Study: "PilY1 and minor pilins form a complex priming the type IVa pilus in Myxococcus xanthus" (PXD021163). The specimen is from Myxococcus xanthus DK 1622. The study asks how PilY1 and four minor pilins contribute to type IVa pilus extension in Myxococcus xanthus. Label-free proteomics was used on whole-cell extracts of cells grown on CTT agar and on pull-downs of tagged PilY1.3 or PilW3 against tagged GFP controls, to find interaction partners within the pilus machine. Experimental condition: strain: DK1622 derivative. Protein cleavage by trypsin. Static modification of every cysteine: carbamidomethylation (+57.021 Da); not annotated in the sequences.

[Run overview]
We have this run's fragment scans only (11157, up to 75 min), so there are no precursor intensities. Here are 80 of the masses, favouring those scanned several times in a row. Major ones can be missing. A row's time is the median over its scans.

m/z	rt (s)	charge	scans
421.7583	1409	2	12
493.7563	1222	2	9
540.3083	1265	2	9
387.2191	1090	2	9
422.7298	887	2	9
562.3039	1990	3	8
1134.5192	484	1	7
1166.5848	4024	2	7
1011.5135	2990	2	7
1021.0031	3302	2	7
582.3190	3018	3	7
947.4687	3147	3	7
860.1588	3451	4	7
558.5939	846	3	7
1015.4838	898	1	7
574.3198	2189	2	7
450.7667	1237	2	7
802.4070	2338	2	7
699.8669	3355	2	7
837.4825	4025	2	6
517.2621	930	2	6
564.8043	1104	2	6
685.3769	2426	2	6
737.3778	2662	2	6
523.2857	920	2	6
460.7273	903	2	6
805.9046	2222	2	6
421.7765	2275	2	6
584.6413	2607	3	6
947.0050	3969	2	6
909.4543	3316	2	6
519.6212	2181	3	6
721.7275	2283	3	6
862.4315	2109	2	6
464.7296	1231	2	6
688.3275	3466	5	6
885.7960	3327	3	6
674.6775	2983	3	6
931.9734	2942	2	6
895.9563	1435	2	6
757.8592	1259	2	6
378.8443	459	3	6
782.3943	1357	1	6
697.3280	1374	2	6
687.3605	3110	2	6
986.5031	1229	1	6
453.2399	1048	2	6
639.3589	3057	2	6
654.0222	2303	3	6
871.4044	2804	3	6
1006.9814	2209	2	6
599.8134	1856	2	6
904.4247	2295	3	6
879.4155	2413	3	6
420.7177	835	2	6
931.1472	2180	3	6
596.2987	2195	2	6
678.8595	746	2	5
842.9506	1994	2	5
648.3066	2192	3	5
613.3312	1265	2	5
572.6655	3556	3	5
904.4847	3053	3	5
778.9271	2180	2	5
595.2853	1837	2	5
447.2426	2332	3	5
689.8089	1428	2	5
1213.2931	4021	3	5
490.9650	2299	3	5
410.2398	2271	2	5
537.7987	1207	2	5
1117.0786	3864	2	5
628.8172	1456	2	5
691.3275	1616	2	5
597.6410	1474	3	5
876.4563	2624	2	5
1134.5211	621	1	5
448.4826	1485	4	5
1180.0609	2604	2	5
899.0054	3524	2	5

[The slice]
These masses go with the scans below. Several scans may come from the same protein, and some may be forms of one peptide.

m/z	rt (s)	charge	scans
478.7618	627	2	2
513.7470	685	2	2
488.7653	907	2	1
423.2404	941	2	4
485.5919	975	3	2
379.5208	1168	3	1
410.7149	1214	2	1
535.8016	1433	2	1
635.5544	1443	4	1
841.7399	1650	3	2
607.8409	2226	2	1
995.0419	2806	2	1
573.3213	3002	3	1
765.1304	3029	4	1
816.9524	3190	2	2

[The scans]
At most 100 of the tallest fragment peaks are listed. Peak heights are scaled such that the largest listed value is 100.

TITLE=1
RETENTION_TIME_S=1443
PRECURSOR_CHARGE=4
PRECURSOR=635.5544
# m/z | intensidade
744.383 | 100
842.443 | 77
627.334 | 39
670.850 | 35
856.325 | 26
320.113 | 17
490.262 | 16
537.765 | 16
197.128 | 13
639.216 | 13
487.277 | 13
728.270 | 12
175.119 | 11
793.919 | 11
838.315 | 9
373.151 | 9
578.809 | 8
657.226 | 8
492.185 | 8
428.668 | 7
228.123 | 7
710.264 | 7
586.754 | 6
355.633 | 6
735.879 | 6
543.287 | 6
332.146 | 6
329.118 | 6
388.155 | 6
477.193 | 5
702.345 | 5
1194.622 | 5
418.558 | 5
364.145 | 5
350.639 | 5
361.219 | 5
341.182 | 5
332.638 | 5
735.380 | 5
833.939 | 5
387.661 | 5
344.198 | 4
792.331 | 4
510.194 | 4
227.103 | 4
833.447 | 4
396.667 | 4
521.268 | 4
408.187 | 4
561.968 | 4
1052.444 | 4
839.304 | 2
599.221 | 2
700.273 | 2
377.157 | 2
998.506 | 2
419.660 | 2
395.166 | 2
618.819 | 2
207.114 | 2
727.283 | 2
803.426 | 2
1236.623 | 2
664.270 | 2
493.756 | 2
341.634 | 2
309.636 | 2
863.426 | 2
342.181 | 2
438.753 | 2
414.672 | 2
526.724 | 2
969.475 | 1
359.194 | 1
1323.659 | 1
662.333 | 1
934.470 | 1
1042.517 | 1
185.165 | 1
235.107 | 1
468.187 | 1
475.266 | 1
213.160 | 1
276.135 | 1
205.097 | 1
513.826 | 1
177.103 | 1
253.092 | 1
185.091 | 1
Peak assignments: 744.383 -> y13++, 842.443 -> y15++, 627.334 -> y11++, 670.850 -> y12++, 856.325 -> b7, 320.113 -> b5-H2O++, 490.262 -> y4, 197.128 -> int(PV), 639.216 -> b5-H2O, 728.270 -> b6, 175.119 -> y1, 793.919 -> y14++, 838.315 -> b7-H2O, 578.809 -> y10++, 657.226 -> b5, 492.185 -> b4-H2O, 428.668 -> b7++, 355.633 -> b6-H2O++, 735.879 -> y13-H2O++ isotope, 543.287 -> y9++, 329.118 -> b5++, 477.193 -> b8++, 702.345 -> y6, 418.558 -> y11+++, 361.219 -> y3, 735.380 -> y13-H2O++, 344.198 -> int(PVF), 792.331 -> b7-CH4SO, 510.194 -> b4, 561.968 -> y15+++, 1052.444 -> b9, 839.304 -> b7-NH3, 700.273 -> a6, 377.157 -> b3-H2O, 419.660 -> b7-H2O++, 395.166 -> b3, 618.819 -> y11-NH3++, 207.114 -> int(FS-CO), 1236.623 -> y11-NH3, 664.270 -> b6-CH4SO, 493.756 -> y8++, 526.724 -> b9++, 969.475 -> y8-NH3, 1323.659 -> y12-NH3, 662.333 -> y12-NH3++, 235.107 -> int(FS), 468.187 -> b8-H2O++, 253.092 -> int(HD), 185.091 -> int(SP)
Best match: EQHDM[Oxidation]AQPVFSPAVQRPDEVSR (prob. 99%)
Source protein: Uncharacterized protein (MXAN_6116, Q1CZC2)

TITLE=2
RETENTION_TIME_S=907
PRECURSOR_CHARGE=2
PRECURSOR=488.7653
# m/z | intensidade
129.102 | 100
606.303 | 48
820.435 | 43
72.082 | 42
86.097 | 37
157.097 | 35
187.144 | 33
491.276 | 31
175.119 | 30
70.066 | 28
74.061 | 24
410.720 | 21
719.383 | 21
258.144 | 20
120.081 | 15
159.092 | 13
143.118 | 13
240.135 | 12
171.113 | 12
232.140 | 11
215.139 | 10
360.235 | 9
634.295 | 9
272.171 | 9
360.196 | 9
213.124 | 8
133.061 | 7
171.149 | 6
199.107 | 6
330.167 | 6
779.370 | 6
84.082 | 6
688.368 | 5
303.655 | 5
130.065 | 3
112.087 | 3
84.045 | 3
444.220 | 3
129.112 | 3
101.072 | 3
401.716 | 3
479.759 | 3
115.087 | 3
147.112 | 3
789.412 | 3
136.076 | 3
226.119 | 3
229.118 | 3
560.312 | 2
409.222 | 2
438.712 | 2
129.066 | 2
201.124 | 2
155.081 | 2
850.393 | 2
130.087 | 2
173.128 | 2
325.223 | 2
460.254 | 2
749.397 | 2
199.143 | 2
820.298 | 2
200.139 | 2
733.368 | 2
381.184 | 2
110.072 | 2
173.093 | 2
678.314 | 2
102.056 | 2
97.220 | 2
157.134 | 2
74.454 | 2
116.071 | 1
Peak assignments: 129.102 -> a2, 606.303 -> y5, 820.435 -> y7, 72.082 -> V immonium, 86.097 -> L/I immonium, 157.097 -> b2, 187.144 -> int(TL-CO), 491.276 -> y4, 175.119 -> y1, 74.061 -> T immonium, 410.720 -> y7++, 719.383 -> y6, 258.144 -> b3, 240.135 -> b3-H2O, 215.139 -> int(TL), 360.235 -> y3, 360.196 -> y6++, 330.167 -> int(TLD), 84.082 -> K-NH3 immonium, 303.655 -> y5++, 112.087 -> R-NH3 immonium, 129.112 -> R immonium, 479.759 -> precursor-H2O++, 229.118 -> int(LD), 201.124 -> int(VT), 173.128 -> int(VT-CO), 460.254 -> y8++
Best match: GVTLDMGKR (prob. 99%)
Source protein: Uncharacterized protein (MXAN_5391, Q1D1D5)

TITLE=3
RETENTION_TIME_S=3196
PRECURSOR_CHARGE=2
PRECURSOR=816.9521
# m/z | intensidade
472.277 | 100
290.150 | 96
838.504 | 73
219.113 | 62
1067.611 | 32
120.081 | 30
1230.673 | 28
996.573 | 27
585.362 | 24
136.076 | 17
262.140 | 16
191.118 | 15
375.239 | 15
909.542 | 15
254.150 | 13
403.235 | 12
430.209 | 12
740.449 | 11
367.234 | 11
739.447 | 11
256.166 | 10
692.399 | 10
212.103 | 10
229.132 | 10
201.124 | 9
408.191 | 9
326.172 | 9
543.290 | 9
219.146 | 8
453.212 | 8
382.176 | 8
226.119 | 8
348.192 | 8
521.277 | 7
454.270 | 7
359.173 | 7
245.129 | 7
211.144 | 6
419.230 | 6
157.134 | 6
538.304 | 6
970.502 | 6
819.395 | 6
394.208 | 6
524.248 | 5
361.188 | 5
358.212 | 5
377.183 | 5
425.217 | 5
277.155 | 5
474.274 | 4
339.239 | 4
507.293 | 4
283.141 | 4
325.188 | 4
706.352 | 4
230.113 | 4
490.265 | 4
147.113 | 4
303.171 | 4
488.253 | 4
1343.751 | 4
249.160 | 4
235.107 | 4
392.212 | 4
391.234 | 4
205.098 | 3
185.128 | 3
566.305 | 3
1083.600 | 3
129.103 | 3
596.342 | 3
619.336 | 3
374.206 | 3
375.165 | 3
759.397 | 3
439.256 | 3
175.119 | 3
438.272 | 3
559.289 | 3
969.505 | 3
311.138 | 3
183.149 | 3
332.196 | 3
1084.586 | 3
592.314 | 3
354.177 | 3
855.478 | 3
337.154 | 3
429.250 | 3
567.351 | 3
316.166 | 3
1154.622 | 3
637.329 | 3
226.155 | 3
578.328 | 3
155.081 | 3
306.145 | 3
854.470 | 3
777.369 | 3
Peak assignments: 472.277 -> y4, 290.150 -> b3, 838.504 -> y8, 219.113 -> b2, 1067.611 -> y11, 120.081 -> F immonium, 1230.673 -> y12, 996.573 -> y10, 585.362 -> y5, 136.076 -> Y immonium, 262.140 -> y2, 191.118 -> a2, 375.239 -> a4, 909.542 -> y9, 254.150 -> int(PGV), 403.235 -> b4, 367.234 -> int(PGVL), 256.166 -> int(AAL), 212.103 -> int(ASA-H2O), 326.172 -> int(PLD), 226.119 -> int(APG), 348.192 -> int(ALY), 454.270 -> y4-H2O, 211.144 -> int(LP), 419.230 -> int(AALY), 157.134 -> int(AL-CO), 277.155 -> int(LY), 325.188 -> int(APGV), 706.352 -> b7-H2O, 230.113 -> int(ASA), 147.113 -> y1, 1343.751 -> y13, 249.160 -> int(LY-CO), 235.107 -> int(YA), 185.128 -> int(AL), 129.103 -> y1-H2O, 439.256 -> int(LPLD), 183.149 -> int(LP-CO), 567.351 -> y5-H2O, 637.329 -> b6, 155.081 -> int(PG)
Best match: FAALYASAPGVLPLDK (prob. 99%)
Source protein: Uncharacterized protein (MXAN_6116, Q1CZC2)

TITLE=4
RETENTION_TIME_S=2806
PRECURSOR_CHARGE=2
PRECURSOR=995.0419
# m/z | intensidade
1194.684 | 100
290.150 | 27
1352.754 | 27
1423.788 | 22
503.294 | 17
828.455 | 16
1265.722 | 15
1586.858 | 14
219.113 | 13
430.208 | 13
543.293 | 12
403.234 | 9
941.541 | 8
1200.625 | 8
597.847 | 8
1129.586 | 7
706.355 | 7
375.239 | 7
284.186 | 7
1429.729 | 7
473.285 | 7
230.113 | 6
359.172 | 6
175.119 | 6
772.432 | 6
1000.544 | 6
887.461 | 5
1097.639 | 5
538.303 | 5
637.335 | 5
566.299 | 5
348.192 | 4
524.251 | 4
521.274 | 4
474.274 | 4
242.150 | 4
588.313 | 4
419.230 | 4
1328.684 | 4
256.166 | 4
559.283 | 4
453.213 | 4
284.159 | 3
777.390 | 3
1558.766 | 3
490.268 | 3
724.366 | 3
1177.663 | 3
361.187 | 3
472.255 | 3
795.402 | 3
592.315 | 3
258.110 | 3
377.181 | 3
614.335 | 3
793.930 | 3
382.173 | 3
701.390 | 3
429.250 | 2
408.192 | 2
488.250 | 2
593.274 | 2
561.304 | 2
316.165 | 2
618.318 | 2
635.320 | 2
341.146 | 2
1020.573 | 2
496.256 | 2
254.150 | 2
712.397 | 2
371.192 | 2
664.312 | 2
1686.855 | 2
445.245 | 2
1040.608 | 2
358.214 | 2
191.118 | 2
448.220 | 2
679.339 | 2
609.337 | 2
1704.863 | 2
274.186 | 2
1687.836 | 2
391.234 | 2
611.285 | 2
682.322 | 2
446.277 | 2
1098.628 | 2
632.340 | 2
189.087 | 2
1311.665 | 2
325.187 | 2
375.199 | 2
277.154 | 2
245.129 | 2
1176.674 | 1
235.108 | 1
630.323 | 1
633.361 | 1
Compared with scan 3, this peptide measures about 356.18 Da heavier. Shared peaks include scan 3's b2, b3, b4 and b6. Shifted by that mass: scan 3's y1 to 503.294 (y4 here), y2 to 618.318 (y5 here), y4 to 828.455 (y7 here), y5 to 941.541 (y8 here), y8 to 1194.684 (y11 here).
Peak assignments: 1194.684 -> y11, 290.150 -> b3, 1352.754 -> y13, 1423.788 -> y14, 503.294 -> y4, 828.455 -> y7, 1265.722 -> y12, 1586.858 -> y15, 219.113 -> b2, 403.234 -> b4, 941.541 -> y8, 597.847 -> y11++, 706.355 -> b7-H2O, 375.239 -> a4, 230.113 -> int(ASA), 175.119 -> y1, 1097.639 -> y10, 538.303 -> a5, 637.335 -> b6, 566.299 -> b5, 348.192 -> int(ALY), 419.230 -> int(AALY), 256.166 -> int(AAL), 777.390 -> b8-H2O, 724.366 -> b7, 1177.663 -> y11-NH3, 795.402 -> b8, 793.930 -> y15++, 618.318 -> y5, 254.150 -> int(PGV), 712.397 -> y14++, 1040.608 -> y9, 191.118 -> a2, 609.337 -> a6, 325.187 -> int(APGV), 375.199 -> y3, 277.154 -> int(LY), 1176.674 -> y11-H2O, 235.108 -> int(YA), 633.361 -> y12++
Best match: FAALYASAPGVLPLDKAER (prob. 99%)
Source protein: Uncharacterized protein (MXAN_6116, Q1CZC2)

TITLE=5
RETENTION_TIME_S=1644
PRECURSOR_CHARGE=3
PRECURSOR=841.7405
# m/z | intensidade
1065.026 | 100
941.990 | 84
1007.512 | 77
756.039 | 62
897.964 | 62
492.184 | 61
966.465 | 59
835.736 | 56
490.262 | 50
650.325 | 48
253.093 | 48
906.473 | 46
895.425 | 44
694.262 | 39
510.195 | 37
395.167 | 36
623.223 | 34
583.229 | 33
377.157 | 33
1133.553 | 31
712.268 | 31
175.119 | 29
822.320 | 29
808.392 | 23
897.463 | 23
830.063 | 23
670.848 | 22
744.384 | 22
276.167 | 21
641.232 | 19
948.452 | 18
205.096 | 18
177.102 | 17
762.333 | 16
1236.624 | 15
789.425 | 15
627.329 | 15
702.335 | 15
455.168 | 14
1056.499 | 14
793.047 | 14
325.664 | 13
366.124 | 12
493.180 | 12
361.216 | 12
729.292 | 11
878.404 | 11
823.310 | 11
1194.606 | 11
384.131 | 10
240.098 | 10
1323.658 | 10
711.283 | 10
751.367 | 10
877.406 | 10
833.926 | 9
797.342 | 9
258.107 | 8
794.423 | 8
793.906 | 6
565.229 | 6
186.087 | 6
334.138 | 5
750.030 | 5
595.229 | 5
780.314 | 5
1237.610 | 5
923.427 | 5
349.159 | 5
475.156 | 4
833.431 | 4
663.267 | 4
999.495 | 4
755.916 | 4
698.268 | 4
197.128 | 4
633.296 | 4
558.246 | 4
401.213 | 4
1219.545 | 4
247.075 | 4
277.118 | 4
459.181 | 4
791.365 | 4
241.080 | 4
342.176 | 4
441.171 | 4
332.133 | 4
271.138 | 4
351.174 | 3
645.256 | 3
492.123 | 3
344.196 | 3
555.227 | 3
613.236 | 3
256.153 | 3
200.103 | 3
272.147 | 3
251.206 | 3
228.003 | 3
Relative to scan 1, this peptide measures about 15.99 Da lighter. Recurring here: that scan's y1, y3, y4, y6, y11++, y12++, y13++ and y14++. Moved by the same mass: that scan's b5 to 641.232, b6 to 712.268.
Peak assignments: 1065.026 -> y19++, 941.990 -> y17++, 1007.512 -> y18++, 756.039 -> y20+++, 897.964 -> y16-NH3++, 492.184 -> b4-H2O, 835.736 -> precursor-H2O+++, 490.262 -> y4, 253.093 -> int(HD), 906.473 -> y16++, 694.262 -> b6-H2O, 510.195 -> b4, 395.167 -> b3, 623.223 -> b5-H2O, 377.157 -> b3-H2O, 1133.553 -> y20++, 712.268 -> b6, 175.119 -> y1, 822.320 -> b7-H2O, 897.463 -> y16-H2O++, 670.848 -> y12++, 744.384 -> y13++, 641.232 -> b5, 1236.624 -> y11-NH3, 627.329 -> y11++, 702.335 -> y6, 455.168 -> int(HDMA), 1056.499 -> y19-NH3++, 361.216 -> y3, 823.310 -> b7-NH3, 384.131 -> int(HDM), 240.098 -> b2-H2O, 1323.658 -> y12-NH3, 833.926 -> y15-NH3++, 258.107 -> b2, 793.906 -> y14++, 833.431 -> y15-H2O++, 197.128 -> int(PV), 247.075 -> int(DM), 241.080 -> b2-NH3, 344.196 -> y3-NH3, 613.236 -> a5, 200.103 -> int(AQ)
Best match: EQHDMAQPVFSPAVQRPDEVSR (prob. 99%)
Source protein: Uncharacterized protein (MXAN_6116, Q1CZC2)

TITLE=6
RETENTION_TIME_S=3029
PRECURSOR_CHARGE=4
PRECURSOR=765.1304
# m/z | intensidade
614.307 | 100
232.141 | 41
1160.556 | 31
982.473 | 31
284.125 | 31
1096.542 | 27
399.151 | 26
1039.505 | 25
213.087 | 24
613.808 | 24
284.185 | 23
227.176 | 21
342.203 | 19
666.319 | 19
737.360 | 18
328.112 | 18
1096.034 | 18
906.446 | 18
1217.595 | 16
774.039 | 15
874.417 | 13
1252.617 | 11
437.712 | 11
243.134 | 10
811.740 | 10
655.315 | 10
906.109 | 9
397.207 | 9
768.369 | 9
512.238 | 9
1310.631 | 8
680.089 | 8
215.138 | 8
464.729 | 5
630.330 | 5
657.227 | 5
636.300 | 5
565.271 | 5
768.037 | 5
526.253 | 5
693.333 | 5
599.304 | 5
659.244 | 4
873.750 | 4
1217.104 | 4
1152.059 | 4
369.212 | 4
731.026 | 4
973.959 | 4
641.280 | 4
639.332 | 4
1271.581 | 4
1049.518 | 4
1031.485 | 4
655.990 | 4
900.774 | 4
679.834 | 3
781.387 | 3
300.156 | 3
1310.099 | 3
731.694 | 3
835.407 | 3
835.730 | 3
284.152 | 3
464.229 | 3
Peak assignments: 232.141 -> y2, 1160.556 -> y20++, 982.473 -> y17++, 284.125 -> int(PDA), 1096.542 -> y19++ isotope, 399.151 -> int(DPDA), 1039.505 -> y18++, 213.087 -> int(DP), 227.176 -> b2, 342.203 -> b3, 666.319 -> y6, 737.360 -> y7, 328.112 -> int(DPD), 1096.034 -> y19++, 906.446 -> y24+++ isotope, 774.039 -> y20+++, 874.417 -> y8, 1252.617 -> y22++, 437.712 -> y8++, 243.134 -> int(IE), 811.740 -> y21+++, 655.315 -> y17+++, 906.109 -> y24+++, 397.207 -> int(PDAI), 680.089 -> y24++++ isotope, 215.138 -> int(IE-CO), 636.300 -> y11++, 565.271 -> y5, 526.253 -> int(PDAIE), 693.333 -> y18+++, 873.750 -> y23+++, 1217.104 -> y21++, 1152.059 -> b20-H2O++, 731.026 -> y19+++, 973.959 -> y17-NH3++, 639.332 -> int(PDAIEL), 1271.581 -> y11, 679.834 -> y24++++, 300.156 -> int(DAI), 835.407 -> y22+++
Best match: LLDPDAIELNPNLRPDAYYHATAFDGR (prob. 99%)
Source protein: Uncharacterized protein (MXAN_5391, Q1D1D5)

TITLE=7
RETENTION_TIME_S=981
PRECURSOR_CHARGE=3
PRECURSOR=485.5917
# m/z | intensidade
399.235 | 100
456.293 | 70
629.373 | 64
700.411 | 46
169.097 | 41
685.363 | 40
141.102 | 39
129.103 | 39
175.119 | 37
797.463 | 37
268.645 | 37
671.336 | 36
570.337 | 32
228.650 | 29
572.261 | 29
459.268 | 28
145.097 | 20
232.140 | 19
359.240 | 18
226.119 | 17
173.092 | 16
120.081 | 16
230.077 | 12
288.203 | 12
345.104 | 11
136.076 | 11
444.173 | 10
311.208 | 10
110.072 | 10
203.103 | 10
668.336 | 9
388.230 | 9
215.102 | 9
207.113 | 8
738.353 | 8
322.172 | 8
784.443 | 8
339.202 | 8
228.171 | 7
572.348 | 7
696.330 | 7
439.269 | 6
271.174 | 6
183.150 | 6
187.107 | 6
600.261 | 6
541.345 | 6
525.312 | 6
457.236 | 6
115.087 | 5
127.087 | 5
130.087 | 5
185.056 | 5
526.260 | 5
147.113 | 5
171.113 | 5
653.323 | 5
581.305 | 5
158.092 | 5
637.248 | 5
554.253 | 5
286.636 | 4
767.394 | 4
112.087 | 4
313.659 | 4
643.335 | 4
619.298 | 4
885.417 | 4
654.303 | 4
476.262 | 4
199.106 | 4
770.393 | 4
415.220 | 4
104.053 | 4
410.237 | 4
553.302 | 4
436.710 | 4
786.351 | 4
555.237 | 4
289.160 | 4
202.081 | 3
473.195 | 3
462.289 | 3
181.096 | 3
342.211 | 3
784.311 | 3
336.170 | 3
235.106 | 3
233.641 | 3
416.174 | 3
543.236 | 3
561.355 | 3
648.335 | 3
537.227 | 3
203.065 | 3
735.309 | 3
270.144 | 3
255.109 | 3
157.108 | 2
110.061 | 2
Peak assignments: 456.293 -> y4, 685.363 -> y6, 175.119 -> y1, 671.336 -> b6, 570.337 -> y5, 228.650 -> y4++, 572.261 -> b5, 359.240 -> y3, 288.203 -> y2, 345.104 -> int(NDD), 444.173 -> int(NDDV), 668.336 -> y6-NH3, 228.171 -> b2, 439.269 -> y4-NH3, 271.174 -> y2-NH3, 457.236 -> b4, 653.323 -> b6-H2O, 158.092 -> y1-NH3, 554.253 -> b5-H2O, 286.636 -> b5++, 112.087 -> R-NH3 immonium, 654.303 -> b6-NH3, 553.302 -> y5-NH3, 555.237 -> b5-NH3, 342.211 -> b3, 336.170 -> b6++, 157.108 -> y1-H2O
Best match: VKNDDVVDNPAIR (prob. 98%)
Source protein: Uncharacterized protein (MXAN_5391, Q1D1D5)

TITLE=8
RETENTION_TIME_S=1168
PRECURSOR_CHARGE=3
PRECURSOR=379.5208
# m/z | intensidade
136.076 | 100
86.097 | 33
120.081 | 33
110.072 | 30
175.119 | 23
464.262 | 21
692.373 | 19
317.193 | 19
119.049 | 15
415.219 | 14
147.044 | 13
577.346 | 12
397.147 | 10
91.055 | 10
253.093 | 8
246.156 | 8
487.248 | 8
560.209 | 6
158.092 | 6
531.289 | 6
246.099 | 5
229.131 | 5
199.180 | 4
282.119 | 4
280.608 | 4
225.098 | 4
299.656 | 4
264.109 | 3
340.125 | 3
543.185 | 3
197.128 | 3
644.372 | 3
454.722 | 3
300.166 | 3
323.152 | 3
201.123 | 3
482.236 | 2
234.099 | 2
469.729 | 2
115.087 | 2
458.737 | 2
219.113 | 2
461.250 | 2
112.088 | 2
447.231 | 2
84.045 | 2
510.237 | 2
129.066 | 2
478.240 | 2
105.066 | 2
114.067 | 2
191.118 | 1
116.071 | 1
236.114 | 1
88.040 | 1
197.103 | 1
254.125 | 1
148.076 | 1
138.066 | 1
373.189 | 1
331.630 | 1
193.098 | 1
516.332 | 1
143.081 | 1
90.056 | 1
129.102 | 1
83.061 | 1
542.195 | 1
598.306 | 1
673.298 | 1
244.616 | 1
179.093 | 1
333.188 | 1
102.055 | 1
Peak assignments: 136.076 -> Y immonium, 86.097 -> L/I immonium, 120.081 -> F immonium, 110.072 -> H immonium, 175.119 -> y1, 464.262 -> y4, 692.373 -> y6, 317.193 -> y3, 415.219 -> y7++, 577.346 -> y5, 397.147 -> int(GSHD), 253.093 -> int(HD), 246.156 -> y2, 487.248 -> y9++, 560.209 -> b5, 158.092 -> y1-NH3, 229.131 -> y2-NH3, 282.119 -> int(GSH), 280.608 -> b5++, 225.098 -> int(SH), 264.109 -> int(GSH-H2O), 340.125 -> int(SHD), 300.166 -> y3-NH3, 115.087 -> int(AA-CO), 458.737 -> y8++, 219.113 -> int(FA), 112.088 -> R-NH3 immonium, 447.231 -> y4-NH3, 478.240 -> y9-H2O++, 191.118 -> int(FA-CO), 88.040 -> D immonium, 197.103 -> int(SH-CO), 193.098 -> a2, 143.081 -> int(AA), 542.195 -> b5-H2O, 673.298 -> b6
Best match: YGSHDIFAAR (prob. 99%)
Source protein: Uncharacterized protein (MXAN_5391, Q1D1D5)

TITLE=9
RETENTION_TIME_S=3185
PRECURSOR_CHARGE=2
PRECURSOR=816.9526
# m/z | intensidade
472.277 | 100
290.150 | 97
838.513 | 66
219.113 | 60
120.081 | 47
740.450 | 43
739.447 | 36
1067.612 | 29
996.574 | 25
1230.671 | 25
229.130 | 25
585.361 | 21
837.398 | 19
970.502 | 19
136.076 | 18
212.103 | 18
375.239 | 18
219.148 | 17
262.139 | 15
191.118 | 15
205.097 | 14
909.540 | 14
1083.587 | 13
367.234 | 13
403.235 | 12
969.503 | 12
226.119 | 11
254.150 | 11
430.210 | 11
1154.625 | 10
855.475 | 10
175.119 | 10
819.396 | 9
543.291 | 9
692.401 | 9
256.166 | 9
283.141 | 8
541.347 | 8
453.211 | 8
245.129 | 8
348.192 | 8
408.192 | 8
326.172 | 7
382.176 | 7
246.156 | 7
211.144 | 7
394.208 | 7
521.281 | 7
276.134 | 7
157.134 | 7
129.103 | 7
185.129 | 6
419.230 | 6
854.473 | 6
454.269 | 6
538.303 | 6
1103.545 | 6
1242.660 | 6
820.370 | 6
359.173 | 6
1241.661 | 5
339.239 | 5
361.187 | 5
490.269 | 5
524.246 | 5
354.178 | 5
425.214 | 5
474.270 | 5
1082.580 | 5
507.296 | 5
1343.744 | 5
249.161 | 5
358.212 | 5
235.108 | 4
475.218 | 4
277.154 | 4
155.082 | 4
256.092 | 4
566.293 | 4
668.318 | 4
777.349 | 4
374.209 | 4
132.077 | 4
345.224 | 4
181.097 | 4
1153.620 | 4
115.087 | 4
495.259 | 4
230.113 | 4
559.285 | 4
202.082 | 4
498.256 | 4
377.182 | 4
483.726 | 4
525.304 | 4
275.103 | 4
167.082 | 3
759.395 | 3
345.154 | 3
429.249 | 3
The same precursor as scan 3 and at about the same time. Shared peaks include that scan's b4, y2, y4, y5, y9, y10, y11 and y12.
Peak assignments: 472.277 -> y4, 290.150 -> b3, 219.113 -> b2, 120.081 -> F immonium, 1067.612 -> y11, 996.574 -> y10, 1230.671 -> y12, 585.361 -> y5, 136.076 -> Y immonium, 212.103 -> int(ASA-H2O), 375.239 -> a4, 262.139 -> y2, 191.118 -> a2, 909.540 -> y9, 367.234 -> int(PGVL), 403.235 -> b4, 226.119 -> int(APG), 254.150 -> int(PGV), 256.166 -> int(AAL), 348.192 -> int(ALY), 326.172 -> int(PLD), 211.144 -> int(LP), 157.134 -> int(AL-CO), 129.103 -> y1-H2O, 185.129 -> int(AL), 419.230 -> int(AALY), 454.269 -> y4-H2O, 538.303 -> a5, 249.161 -> int(LY-CO), 235.108 -> int(YA), 277.154 -> int(LY), 155.082 -> int(PG), 566.293 -> b5, 230.113 -> int(ASA), 525.304 -> y11-H2O++
Best match: FAALYASAPGVLPLDK (prob. 99%)
Source protein: Uncharacterized protein (MXAN_6116, Q1CZC2)
Further peaks fit a co-eluting peptide: FGANSAIDDPTPVVAR (2+, m/z 815.41): 175.119 -> y1, 205.097 -> b2, 246.156 -> y2, 276.134 -> b3, 345.224 -> y3, 541.347 -> y5, 739.447 -> y7, 854.473 -> y8, 969.503 -> y9, 1082.580 -> y10, 1153.620 -> y11

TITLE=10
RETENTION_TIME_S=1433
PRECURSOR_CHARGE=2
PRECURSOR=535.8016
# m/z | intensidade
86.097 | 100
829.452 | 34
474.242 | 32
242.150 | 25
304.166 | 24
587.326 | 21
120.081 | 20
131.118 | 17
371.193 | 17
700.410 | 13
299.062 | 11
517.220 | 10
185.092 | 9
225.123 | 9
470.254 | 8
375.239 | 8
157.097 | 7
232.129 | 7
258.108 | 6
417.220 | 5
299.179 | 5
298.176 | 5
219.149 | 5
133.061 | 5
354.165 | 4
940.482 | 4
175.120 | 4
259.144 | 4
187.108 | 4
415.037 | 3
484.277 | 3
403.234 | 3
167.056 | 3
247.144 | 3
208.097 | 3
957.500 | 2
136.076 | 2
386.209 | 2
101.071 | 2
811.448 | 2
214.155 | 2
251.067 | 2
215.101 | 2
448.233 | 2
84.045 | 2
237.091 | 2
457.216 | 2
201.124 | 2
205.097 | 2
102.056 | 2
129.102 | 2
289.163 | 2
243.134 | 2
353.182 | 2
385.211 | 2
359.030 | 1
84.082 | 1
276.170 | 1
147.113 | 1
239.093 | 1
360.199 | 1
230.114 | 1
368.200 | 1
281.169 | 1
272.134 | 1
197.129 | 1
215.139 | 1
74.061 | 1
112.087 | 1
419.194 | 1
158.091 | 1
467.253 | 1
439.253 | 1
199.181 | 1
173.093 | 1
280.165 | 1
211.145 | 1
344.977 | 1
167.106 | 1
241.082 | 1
Peak assignments: 86.097 -> L/I immonium, 829.452 -> y9, 474.242 -> y6, 242.150 -> b2, 587.326 -> y7, 371.193 -> b3, 700.410 -> y8, 225.123 -> b2-NH3, 470.254 -> y10-H2O++, 258.108 -> int(QE), 417.220 -> y5, 354.165 -> b3-NH3, 940.482 -> y10-NH3, 175.120 -> y1, 484.277 -> b4, 101.071 -> Q immonium, 811.448 -> y9-H2O, 214.155 -> a2, 84.045 -> E-H2O immonium, 457.216 -> y6-NH3, 102.056 -> E immonium, 289.163 -> y3, 243.134 -> int(EL), 353.182 -> b3-H2O, 360.199 -> y4, 230.114 -> int(QE-CO), 272.134 -> y3-NH3, 215.139 -> int(EL-CO), 112.087 -> R-NH3 immonium, 158.091 -> y1-NH3, 467.253 -> b4-NH3
Best match: IQELLGGAGGR (prob. 99%)
Source protein: Encapsulin nanocompartment cargo protein EncD (encD, Q1D9P3)

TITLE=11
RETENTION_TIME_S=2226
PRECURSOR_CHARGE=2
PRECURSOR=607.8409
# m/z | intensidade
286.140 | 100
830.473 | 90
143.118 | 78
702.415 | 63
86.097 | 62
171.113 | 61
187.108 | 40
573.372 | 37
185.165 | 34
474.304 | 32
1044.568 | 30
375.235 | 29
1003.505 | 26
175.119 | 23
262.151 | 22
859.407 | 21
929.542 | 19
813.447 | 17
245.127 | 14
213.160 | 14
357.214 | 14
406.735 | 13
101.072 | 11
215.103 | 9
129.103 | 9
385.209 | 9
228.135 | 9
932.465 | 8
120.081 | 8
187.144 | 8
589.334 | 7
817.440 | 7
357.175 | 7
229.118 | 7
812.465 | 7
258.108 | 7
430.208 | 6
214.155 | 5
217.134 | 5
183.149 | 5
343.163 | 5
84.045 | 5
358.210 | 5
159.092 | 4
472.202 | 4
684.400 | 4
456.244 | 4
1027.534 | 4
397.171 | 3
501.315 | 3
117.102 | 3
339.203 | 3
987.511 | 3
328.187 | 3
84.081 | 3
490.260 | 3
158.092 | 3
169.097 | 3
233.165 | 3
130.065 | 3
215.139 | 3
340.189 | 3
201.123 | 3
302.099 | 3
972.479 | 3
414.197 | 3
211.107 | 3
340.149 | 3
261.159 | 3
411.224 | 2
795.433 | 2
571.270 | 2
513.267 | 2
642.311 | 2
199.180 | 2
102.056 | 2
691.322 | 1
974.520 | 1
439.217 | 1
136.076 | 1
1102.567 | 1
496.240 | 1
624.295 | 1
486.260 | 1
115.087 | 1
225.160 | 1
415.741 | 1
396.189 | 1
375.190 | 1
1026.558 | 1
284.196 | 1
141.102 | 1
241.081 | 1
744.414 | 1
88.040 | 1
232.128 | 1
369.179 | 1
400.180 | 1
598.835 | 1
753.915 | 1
Peak assignments: 286.140 -> b3, 830.473 -> y7, 143.118 -> a2, 702.415 -> y6, 86.097 -> L/I immonium, 171.113 -> b2, 187.108 -> int(DV-CO), 573.372 -> y5, 185.165 -> int(VI-CO), 474.304 -> y4, 1044.568 -> y9, 375.235 -> y3, 175.119 -> y1, 262.151 -> y2, 929.542 -> y8, 813.447 -> y7-NH3, 245.127 -> y2-NH3, 213.160 -> int(VI), 357.214 -> a4, 406.735 -> y7-H2O++, 101.072 -> Q immonium, 215.103 -> int(DV), 385.209 -> b4, 228.135 -> int(VQ), 357.175 -> int(VQE), 229.118 -> int(LD), 812.465 -> y7-H2O, 258.108 -> int(QE), 343.163 -> int(DVQ), 84.045 -> E-H2O immonium, 358.210 -> y3-NH3, 472.202 -> int(DVQE), 684.400 -> y6-H2O, 456.244 -> int(LDVQ), 1027.534 -> y9-NH3, 328.187 -> int(LDV), 158.092 -> y1-NH3, 201.123 -> int(IS), 513.267 -> b5, 642.311 -> b6, 102.056 -> E immonium, 496.240 -> b5-NH3, 624.295 -> b6-H2O, 415.741 -> y7++, 1026.558 -> y9-H2O, 88.040 -> D immonium, 598.835 -> precursor-H2O++
Best match: GLDVQEVVISR (prob. 99%)
Source protein: Uncharacterized protein (MXAN_5391, Q1D1D5)

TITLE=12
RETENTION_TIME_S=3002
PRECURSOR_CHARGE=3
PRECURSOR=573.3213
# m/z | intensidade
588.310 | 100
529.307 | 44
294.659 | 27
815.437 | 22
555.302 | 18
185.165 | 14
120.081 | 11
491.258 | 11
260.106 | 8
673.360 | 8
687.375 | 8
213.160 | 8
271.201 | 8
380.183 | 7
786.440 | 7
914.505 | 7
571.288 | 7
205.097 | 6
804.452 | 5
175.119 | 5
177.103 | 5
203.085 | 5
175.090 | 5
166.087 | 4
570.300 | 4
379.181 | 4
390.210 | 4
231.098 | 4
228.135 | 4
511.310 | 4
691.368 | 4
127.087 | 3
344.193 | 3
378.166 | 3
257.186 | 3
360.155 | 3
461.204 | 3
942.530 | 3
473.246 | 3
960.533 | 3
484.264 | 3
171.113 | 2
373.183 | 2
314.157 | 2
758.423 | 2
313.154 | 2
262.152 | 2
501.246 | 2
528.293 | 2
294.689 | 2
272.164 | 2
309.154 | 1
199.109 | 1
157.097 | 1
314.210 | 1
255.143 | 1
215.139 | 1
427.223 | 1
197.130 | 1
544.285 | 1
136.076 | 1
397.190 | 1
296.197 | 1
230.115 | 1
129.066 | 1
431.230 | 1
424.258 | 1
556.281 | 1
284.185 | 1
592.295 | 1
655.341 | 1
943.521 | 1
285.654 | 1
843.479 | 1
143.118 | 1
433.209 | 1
Peak assignments: 588.310 -> y5, 294.659 -> y5++, 815.437 -> y8, 185.165 -> a2, 120.081 -> F immonium, 491.258 -> y4, 673.360 -> b6-H2O, 687.375 -> y6, 213.160 -> b2, 786.440 -> b7-H2O, 914.505 -> y9, 571.288 -> y5-NH3, 804.452 -> b7, 175.119 -> y1, 570.300 -> y5-H2O, 390.210 -> y3, 231.098 -> int(TE), 228.135 -> int(VGA), 691.368 -> b6, 344.193 -> y6++, 378.166 -> int(TEF), 360.155 -> int(TEF-H2O), 942.530 -> b9-H2O, 473.246 -> y4-H2O, 960.533 -> b9, 171.113 -> int(AV), 373.183 -> y3-NH3, 758.423 -> y7, 262.152 -> y2, 199.109 -> int(PT), 157.097 -> int(VG), 314.210 -> b3, 215.139 -> int(LT), 197.130 -> int(VP), 296.197 -> b3-H2O, 230.115 -> int(TQ), 129.066 -> int(GA), 285.654 -> y5-H2O++, 143.118 -> int(AV-CO)
Best match: VLTEFTLVGAVPTQSR (prob. 99%)
Source protein: Uncharacterized protein (MXAN_6116, Q1CZC2)

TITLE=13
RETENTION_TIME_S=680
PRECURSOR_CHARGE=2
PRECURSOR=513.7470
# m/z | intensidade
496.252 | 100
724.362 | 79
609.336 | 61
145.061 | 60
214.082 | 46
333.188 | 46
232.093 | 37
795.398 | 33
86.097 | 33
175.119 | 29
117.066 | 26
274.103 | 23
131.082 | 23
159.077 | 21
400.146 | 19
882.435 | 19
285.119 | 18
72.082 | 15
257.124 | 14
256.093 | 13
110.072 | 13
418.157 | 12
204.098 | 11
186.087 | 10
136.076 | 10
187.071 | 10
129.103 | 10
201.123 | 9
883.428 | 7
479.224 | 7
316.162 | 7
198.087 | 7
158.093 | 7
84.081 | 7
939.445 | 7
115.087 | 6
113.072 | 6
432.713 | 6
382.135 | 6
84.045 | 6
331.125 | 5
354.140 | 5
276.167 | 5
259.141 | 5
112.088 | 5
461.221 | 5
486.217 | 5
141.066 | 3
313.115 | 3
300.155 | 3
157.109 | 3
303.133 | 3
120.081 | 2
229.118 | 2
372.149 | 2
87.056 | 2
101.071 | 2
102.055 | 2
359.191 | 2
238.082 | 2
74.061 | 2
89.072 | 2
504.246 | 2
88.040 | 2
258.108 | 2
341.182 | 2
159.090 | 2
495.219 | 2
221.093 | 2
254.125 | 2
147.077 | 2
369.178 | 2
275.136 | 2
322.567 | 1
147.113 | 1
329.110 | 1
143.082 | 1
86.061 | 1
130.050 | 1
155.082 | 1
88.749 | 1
Peak assignments: 496.252 -> y4, 724.362 -> y6, 609.336 -> y5, 145.061 -> b2, 214.082 -> b3-H2O, 333.188 -> y3, 232.093 -> b3, 795.398 -> y7, 86.097 -> L/I immonium, 175.119 -> y1, 117.066 -> a2, 274.103 -> int(SAD), 131.082 -> int(SA-CO), 159.077 -> int(SA), 400.146 -> b5-H2O, 882.435 -> y8, 285.119 -> b4-H2O, 256.093 -> int(SAD-H2O), 418.157 -> b5, 204.098 -> a3, 136.076 -> Y immonium, 187.071 -> int(AD), 201.123 -> int(DI-CO), 479.224 -> y4-NH3, 316.162 -> y3-NH3, 158.093 -> y1-NH3, 939.445 -> y9, 432.713 -> y8-H2O++, 331.125 -> int(GSAD), 276.167 -> y2, 259.141 -> y2-NH3, 112.088 -> R-NH3 immonium, 461.221 -> y9-H2O++, 141.066 -> int(SA-H2O), 300.155 -> int(ADI), 157.109 -> y1-H2O, 303.133 -> b4, 229.118 -> int(DI), 74.061 -> T immonium, 88.040 -> D immonium, 221.093 -> int(YG), 275.136 -> a4
Best match: SGSADIYGTR (prob. 99%)
Source protein: Uncharacterized protein (MXAN_5391, Q1D1D5)

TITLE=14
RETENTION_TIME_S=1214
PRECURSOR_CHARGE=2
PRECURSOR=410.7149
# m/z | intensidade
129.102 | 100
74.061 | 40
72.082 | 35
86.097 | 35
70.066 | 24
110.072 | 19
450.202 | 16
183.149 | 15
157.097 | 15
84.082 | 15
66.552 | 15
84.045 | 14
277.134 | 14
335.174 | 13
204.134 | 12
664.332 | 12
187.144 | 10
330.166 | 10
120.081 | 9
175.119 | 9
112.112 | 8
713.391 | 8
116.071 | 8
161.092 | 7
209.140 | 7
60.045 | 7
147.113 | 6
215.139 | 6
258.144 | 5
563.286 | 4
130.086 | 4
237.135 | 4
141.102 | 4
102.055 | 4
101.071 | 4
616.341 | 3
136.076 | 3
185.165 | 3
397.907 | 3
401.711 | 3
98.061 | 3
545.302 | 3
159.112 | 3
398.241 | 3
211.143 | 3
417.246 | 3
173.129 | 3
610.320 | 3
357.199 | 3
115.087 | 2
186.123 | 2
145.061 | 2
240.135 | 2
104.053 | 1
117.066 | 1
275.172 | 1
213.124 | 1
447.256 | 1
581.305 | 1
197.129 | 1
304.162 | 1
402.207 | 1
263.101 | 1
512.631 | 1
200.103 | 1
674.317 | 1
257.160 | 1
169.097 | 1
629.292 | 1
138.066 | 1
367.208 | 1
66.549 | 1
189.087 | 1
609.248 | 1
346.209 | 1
Relative to scan 2, the neutral mass is about 156.10 Da lighter. Recurring here: scan 2's b2 and b3. Shifted by that mass: scan 2's y3 to 204.134 (y2 here), y4 to 335.174 (y3 here), y5 to 450.202 (y4 here), y6 to 563.286 (y5 here), y7 to 664.332 (y6 here).
Peak assignments: 129.102 -> a2, 74.061 -> T immonium, 72.082 -> V immonium, 86.097 -> L/I immonium, 450.202 -> y4, 157.097 -> b2, 84.082 -> K-NH3 immonium, 335.174 -> y3, 204.134 -> y2, 664.332 -> y6, 187.144 -> int(TL-CO), 330.166 -> int(TLD), 147.113 -> y1, 215.139 -> int(TL), 258.144 -> b3, 563.286 -> y5, 130.086 -> y1-NH3, 401.711 -> precursor-H2O++, 186.123 -> y2-H2O, 240.135 -> b3-H2O, 104.053 -> M immonium, 197.129 -> int(TL-H2O), 674.317 -> b7
Best match: GVTLDMGK (prob. 99%)
Source protein: Uncharacterized protein (MXAN_5391, Q1D1D5)
Further peaks fit a co-eluting peptide: TSGSIHVLKPAQLER (4+, m/z 409.73): 175.119 -> y1, 189.087 -> b2, 304.162 -> y2, 417.246 -> y3, 545.302 -> y4, 616.341 -> y5, 713.391 -> y6

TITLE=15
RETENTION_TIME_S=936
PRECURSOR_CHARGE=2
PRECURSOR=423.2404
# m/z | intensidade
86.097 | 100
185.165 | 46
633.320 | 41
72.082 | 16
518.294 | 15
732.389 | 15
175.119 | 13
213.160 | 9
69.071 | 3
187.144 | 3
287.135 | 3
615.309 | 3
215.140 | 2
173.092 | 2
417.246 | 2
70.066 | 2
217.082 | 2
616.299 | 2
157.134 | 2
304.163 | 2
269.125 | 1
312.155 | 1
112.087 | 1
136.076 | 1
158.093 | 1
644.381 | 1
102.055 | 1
Peak assignments: 86.097 -> L/I immonium, 185.165 -> a2, 633.320 -> y5, 72.082 -> V immonium, 518.294 -> y4, 732.389 -> y6, 175.119 -> y1, 213.160 -> b2, 187.144 -> int(TL-CO), 287.135 -> y2-NH3, 615.309 -> y5-H2O, 215.140 -> int(TL), 417.246 -> y3, 217.082 -> int(DT), 616.299 -> y5-NH3, 304.163 -> y2, 112.087 -> R-NH3 immonium, 158.093 -> y1-NH3, 102.055 -> E immonium
Best match: IVDTLER (prob. 99%)
Source protein: Uncharacterized protein (MXAN_6116, Q1CZC2)

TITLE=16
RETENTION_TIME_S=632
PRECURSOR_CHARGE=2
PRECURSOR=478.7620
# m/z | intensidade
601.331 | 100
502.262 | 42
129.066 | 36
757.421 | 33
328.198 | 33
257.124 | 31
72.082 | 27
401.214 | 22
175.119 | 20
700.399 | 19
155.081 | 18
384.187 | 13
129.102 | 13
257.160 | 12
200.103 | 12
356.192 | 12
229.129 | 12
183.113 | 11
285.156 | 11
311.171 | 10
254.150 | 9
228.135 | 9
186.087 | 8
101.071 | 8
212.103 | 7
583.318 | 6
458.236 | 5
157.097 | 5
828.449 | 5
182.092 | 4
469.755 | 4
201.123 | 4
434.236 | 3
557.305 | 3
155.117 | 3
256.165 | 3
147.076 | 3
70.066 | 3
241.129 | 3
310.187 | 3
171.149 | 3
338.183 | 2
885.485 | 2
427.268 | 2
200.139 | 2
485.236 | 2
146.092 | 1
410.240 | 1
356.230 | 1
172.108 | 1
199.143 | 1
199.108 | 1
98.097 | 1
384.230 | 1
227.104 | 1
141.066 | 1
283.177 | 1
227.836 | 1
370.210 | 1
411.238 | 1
Peak assignments: 601.331 -> y5, 502.262 -> y4, 129.066 -> b2, 757.421 -> y7, 328.198 -> a5, 257.124 -> b4, 72.082 -> V immonium, 401.214 -> y3, 175.119 -> y1, 700.399 -> y6, 384.187 -> y3-NH3, 129.102 -> int(GV-CO), 200.103 -> b3, 356.192 -> b5, 229.129 -> a4, 183.113 -> int(VT-H2O), 285.156 -> int(GAGV), 228.135 -> int(AGV), 186.087 -> int(GAG), 101.071 -> a2, 583.318 -> y5-H2O, 157.097 -> int(GV), 182.092 -> b3-H2O, 469.755 -> precursor-H2O++, 201.123 -> int(VT), 434.236 -> y9-H2O++, 256.165 -> int(GVV), 70.066 -> P immonium, 171.149 -> int(VV-CO), 338.183 -> b5-H2O, 885.485 -> y9, 485.236 -> y4-NH3, 172.108 -> a3, 199.143 -> int(VV), 199.108 -> int(TP), 227.104 -> int(PE), 370.210 -> y7-H2O++
Best match: AGAGVVTPER (prob. 99%)
Source protein: Uncharacterized protein (MXAN_6116, Q1CZC2)

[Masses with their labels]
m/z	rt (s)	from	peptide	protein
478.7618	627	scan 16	AGAGVVTPER	Uncharacterized protein (Q1CZC2)
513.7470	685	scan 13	SGSADIYGTR	Uncharacterized protein (Q1D1D5)
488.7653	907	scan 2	GVTLDMGKR	Uncharacterized protein (Q1D1D5)
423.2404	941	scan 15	IVDTLER	Uncharacterized protein (Q1CZC2)
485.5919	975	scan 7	VKNDDVVDNPAIR	Uncharacterized protein (Q1D1D5)
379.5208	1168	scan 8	YGSHDIFAAR	Uncharacterized protein (Q1D1D5)
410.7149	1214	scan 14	GVTLDMGK	Uncharacterized protein (Q1D1D5)
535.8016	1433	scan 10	IQELLGGAGGR	encD
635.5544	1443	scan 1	EQHDM[Oxidation]AQPVFSPAVQRPDEVSR	Uncharacterized protein (Q1CZC2)
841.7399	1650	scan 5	EQHDMAQPVFSPAVQRPDEVSR	Uncharacterized protein (Q1CZC2)
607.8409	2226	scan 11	GLDVQEVVISR	Uncharacterized protein (Q1D1D5)
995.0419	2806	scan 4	FAALYASAPGVLPLDKAER	Uncharacterized protein (Q1CZC2)
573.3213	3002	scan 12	VLTEFTLVGAVPTQSR	Uncharacterized protein (Q1CZC2)
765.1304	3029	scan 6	LLDPDAIELNPNLRPDAYYHATAFDGR	Uncharacterized protein (Q1D1D5)
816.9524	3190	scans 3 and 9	FAALYASAPGVLPLDK	Uncharacterized protein (Q1CZC2)

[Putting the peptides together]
- Scans 1, 3, 4, 5, 9, 12, 15 and 16: 6 peptides of Uncharacterized protein (MXAN_6116, Q1CZC2). These scans cover residues 170-195, 220-245 and 311-332 of its 419 residues.
- Scans 2, 6, 7, 8, 11, 13 and 14: 7 peptides of Uncharacterized protein (MXAN_5391, Q1D1D5). These scans cover residues 99-125, 193-212, 240-249, 292-301 and 413-425 of its 437 residues.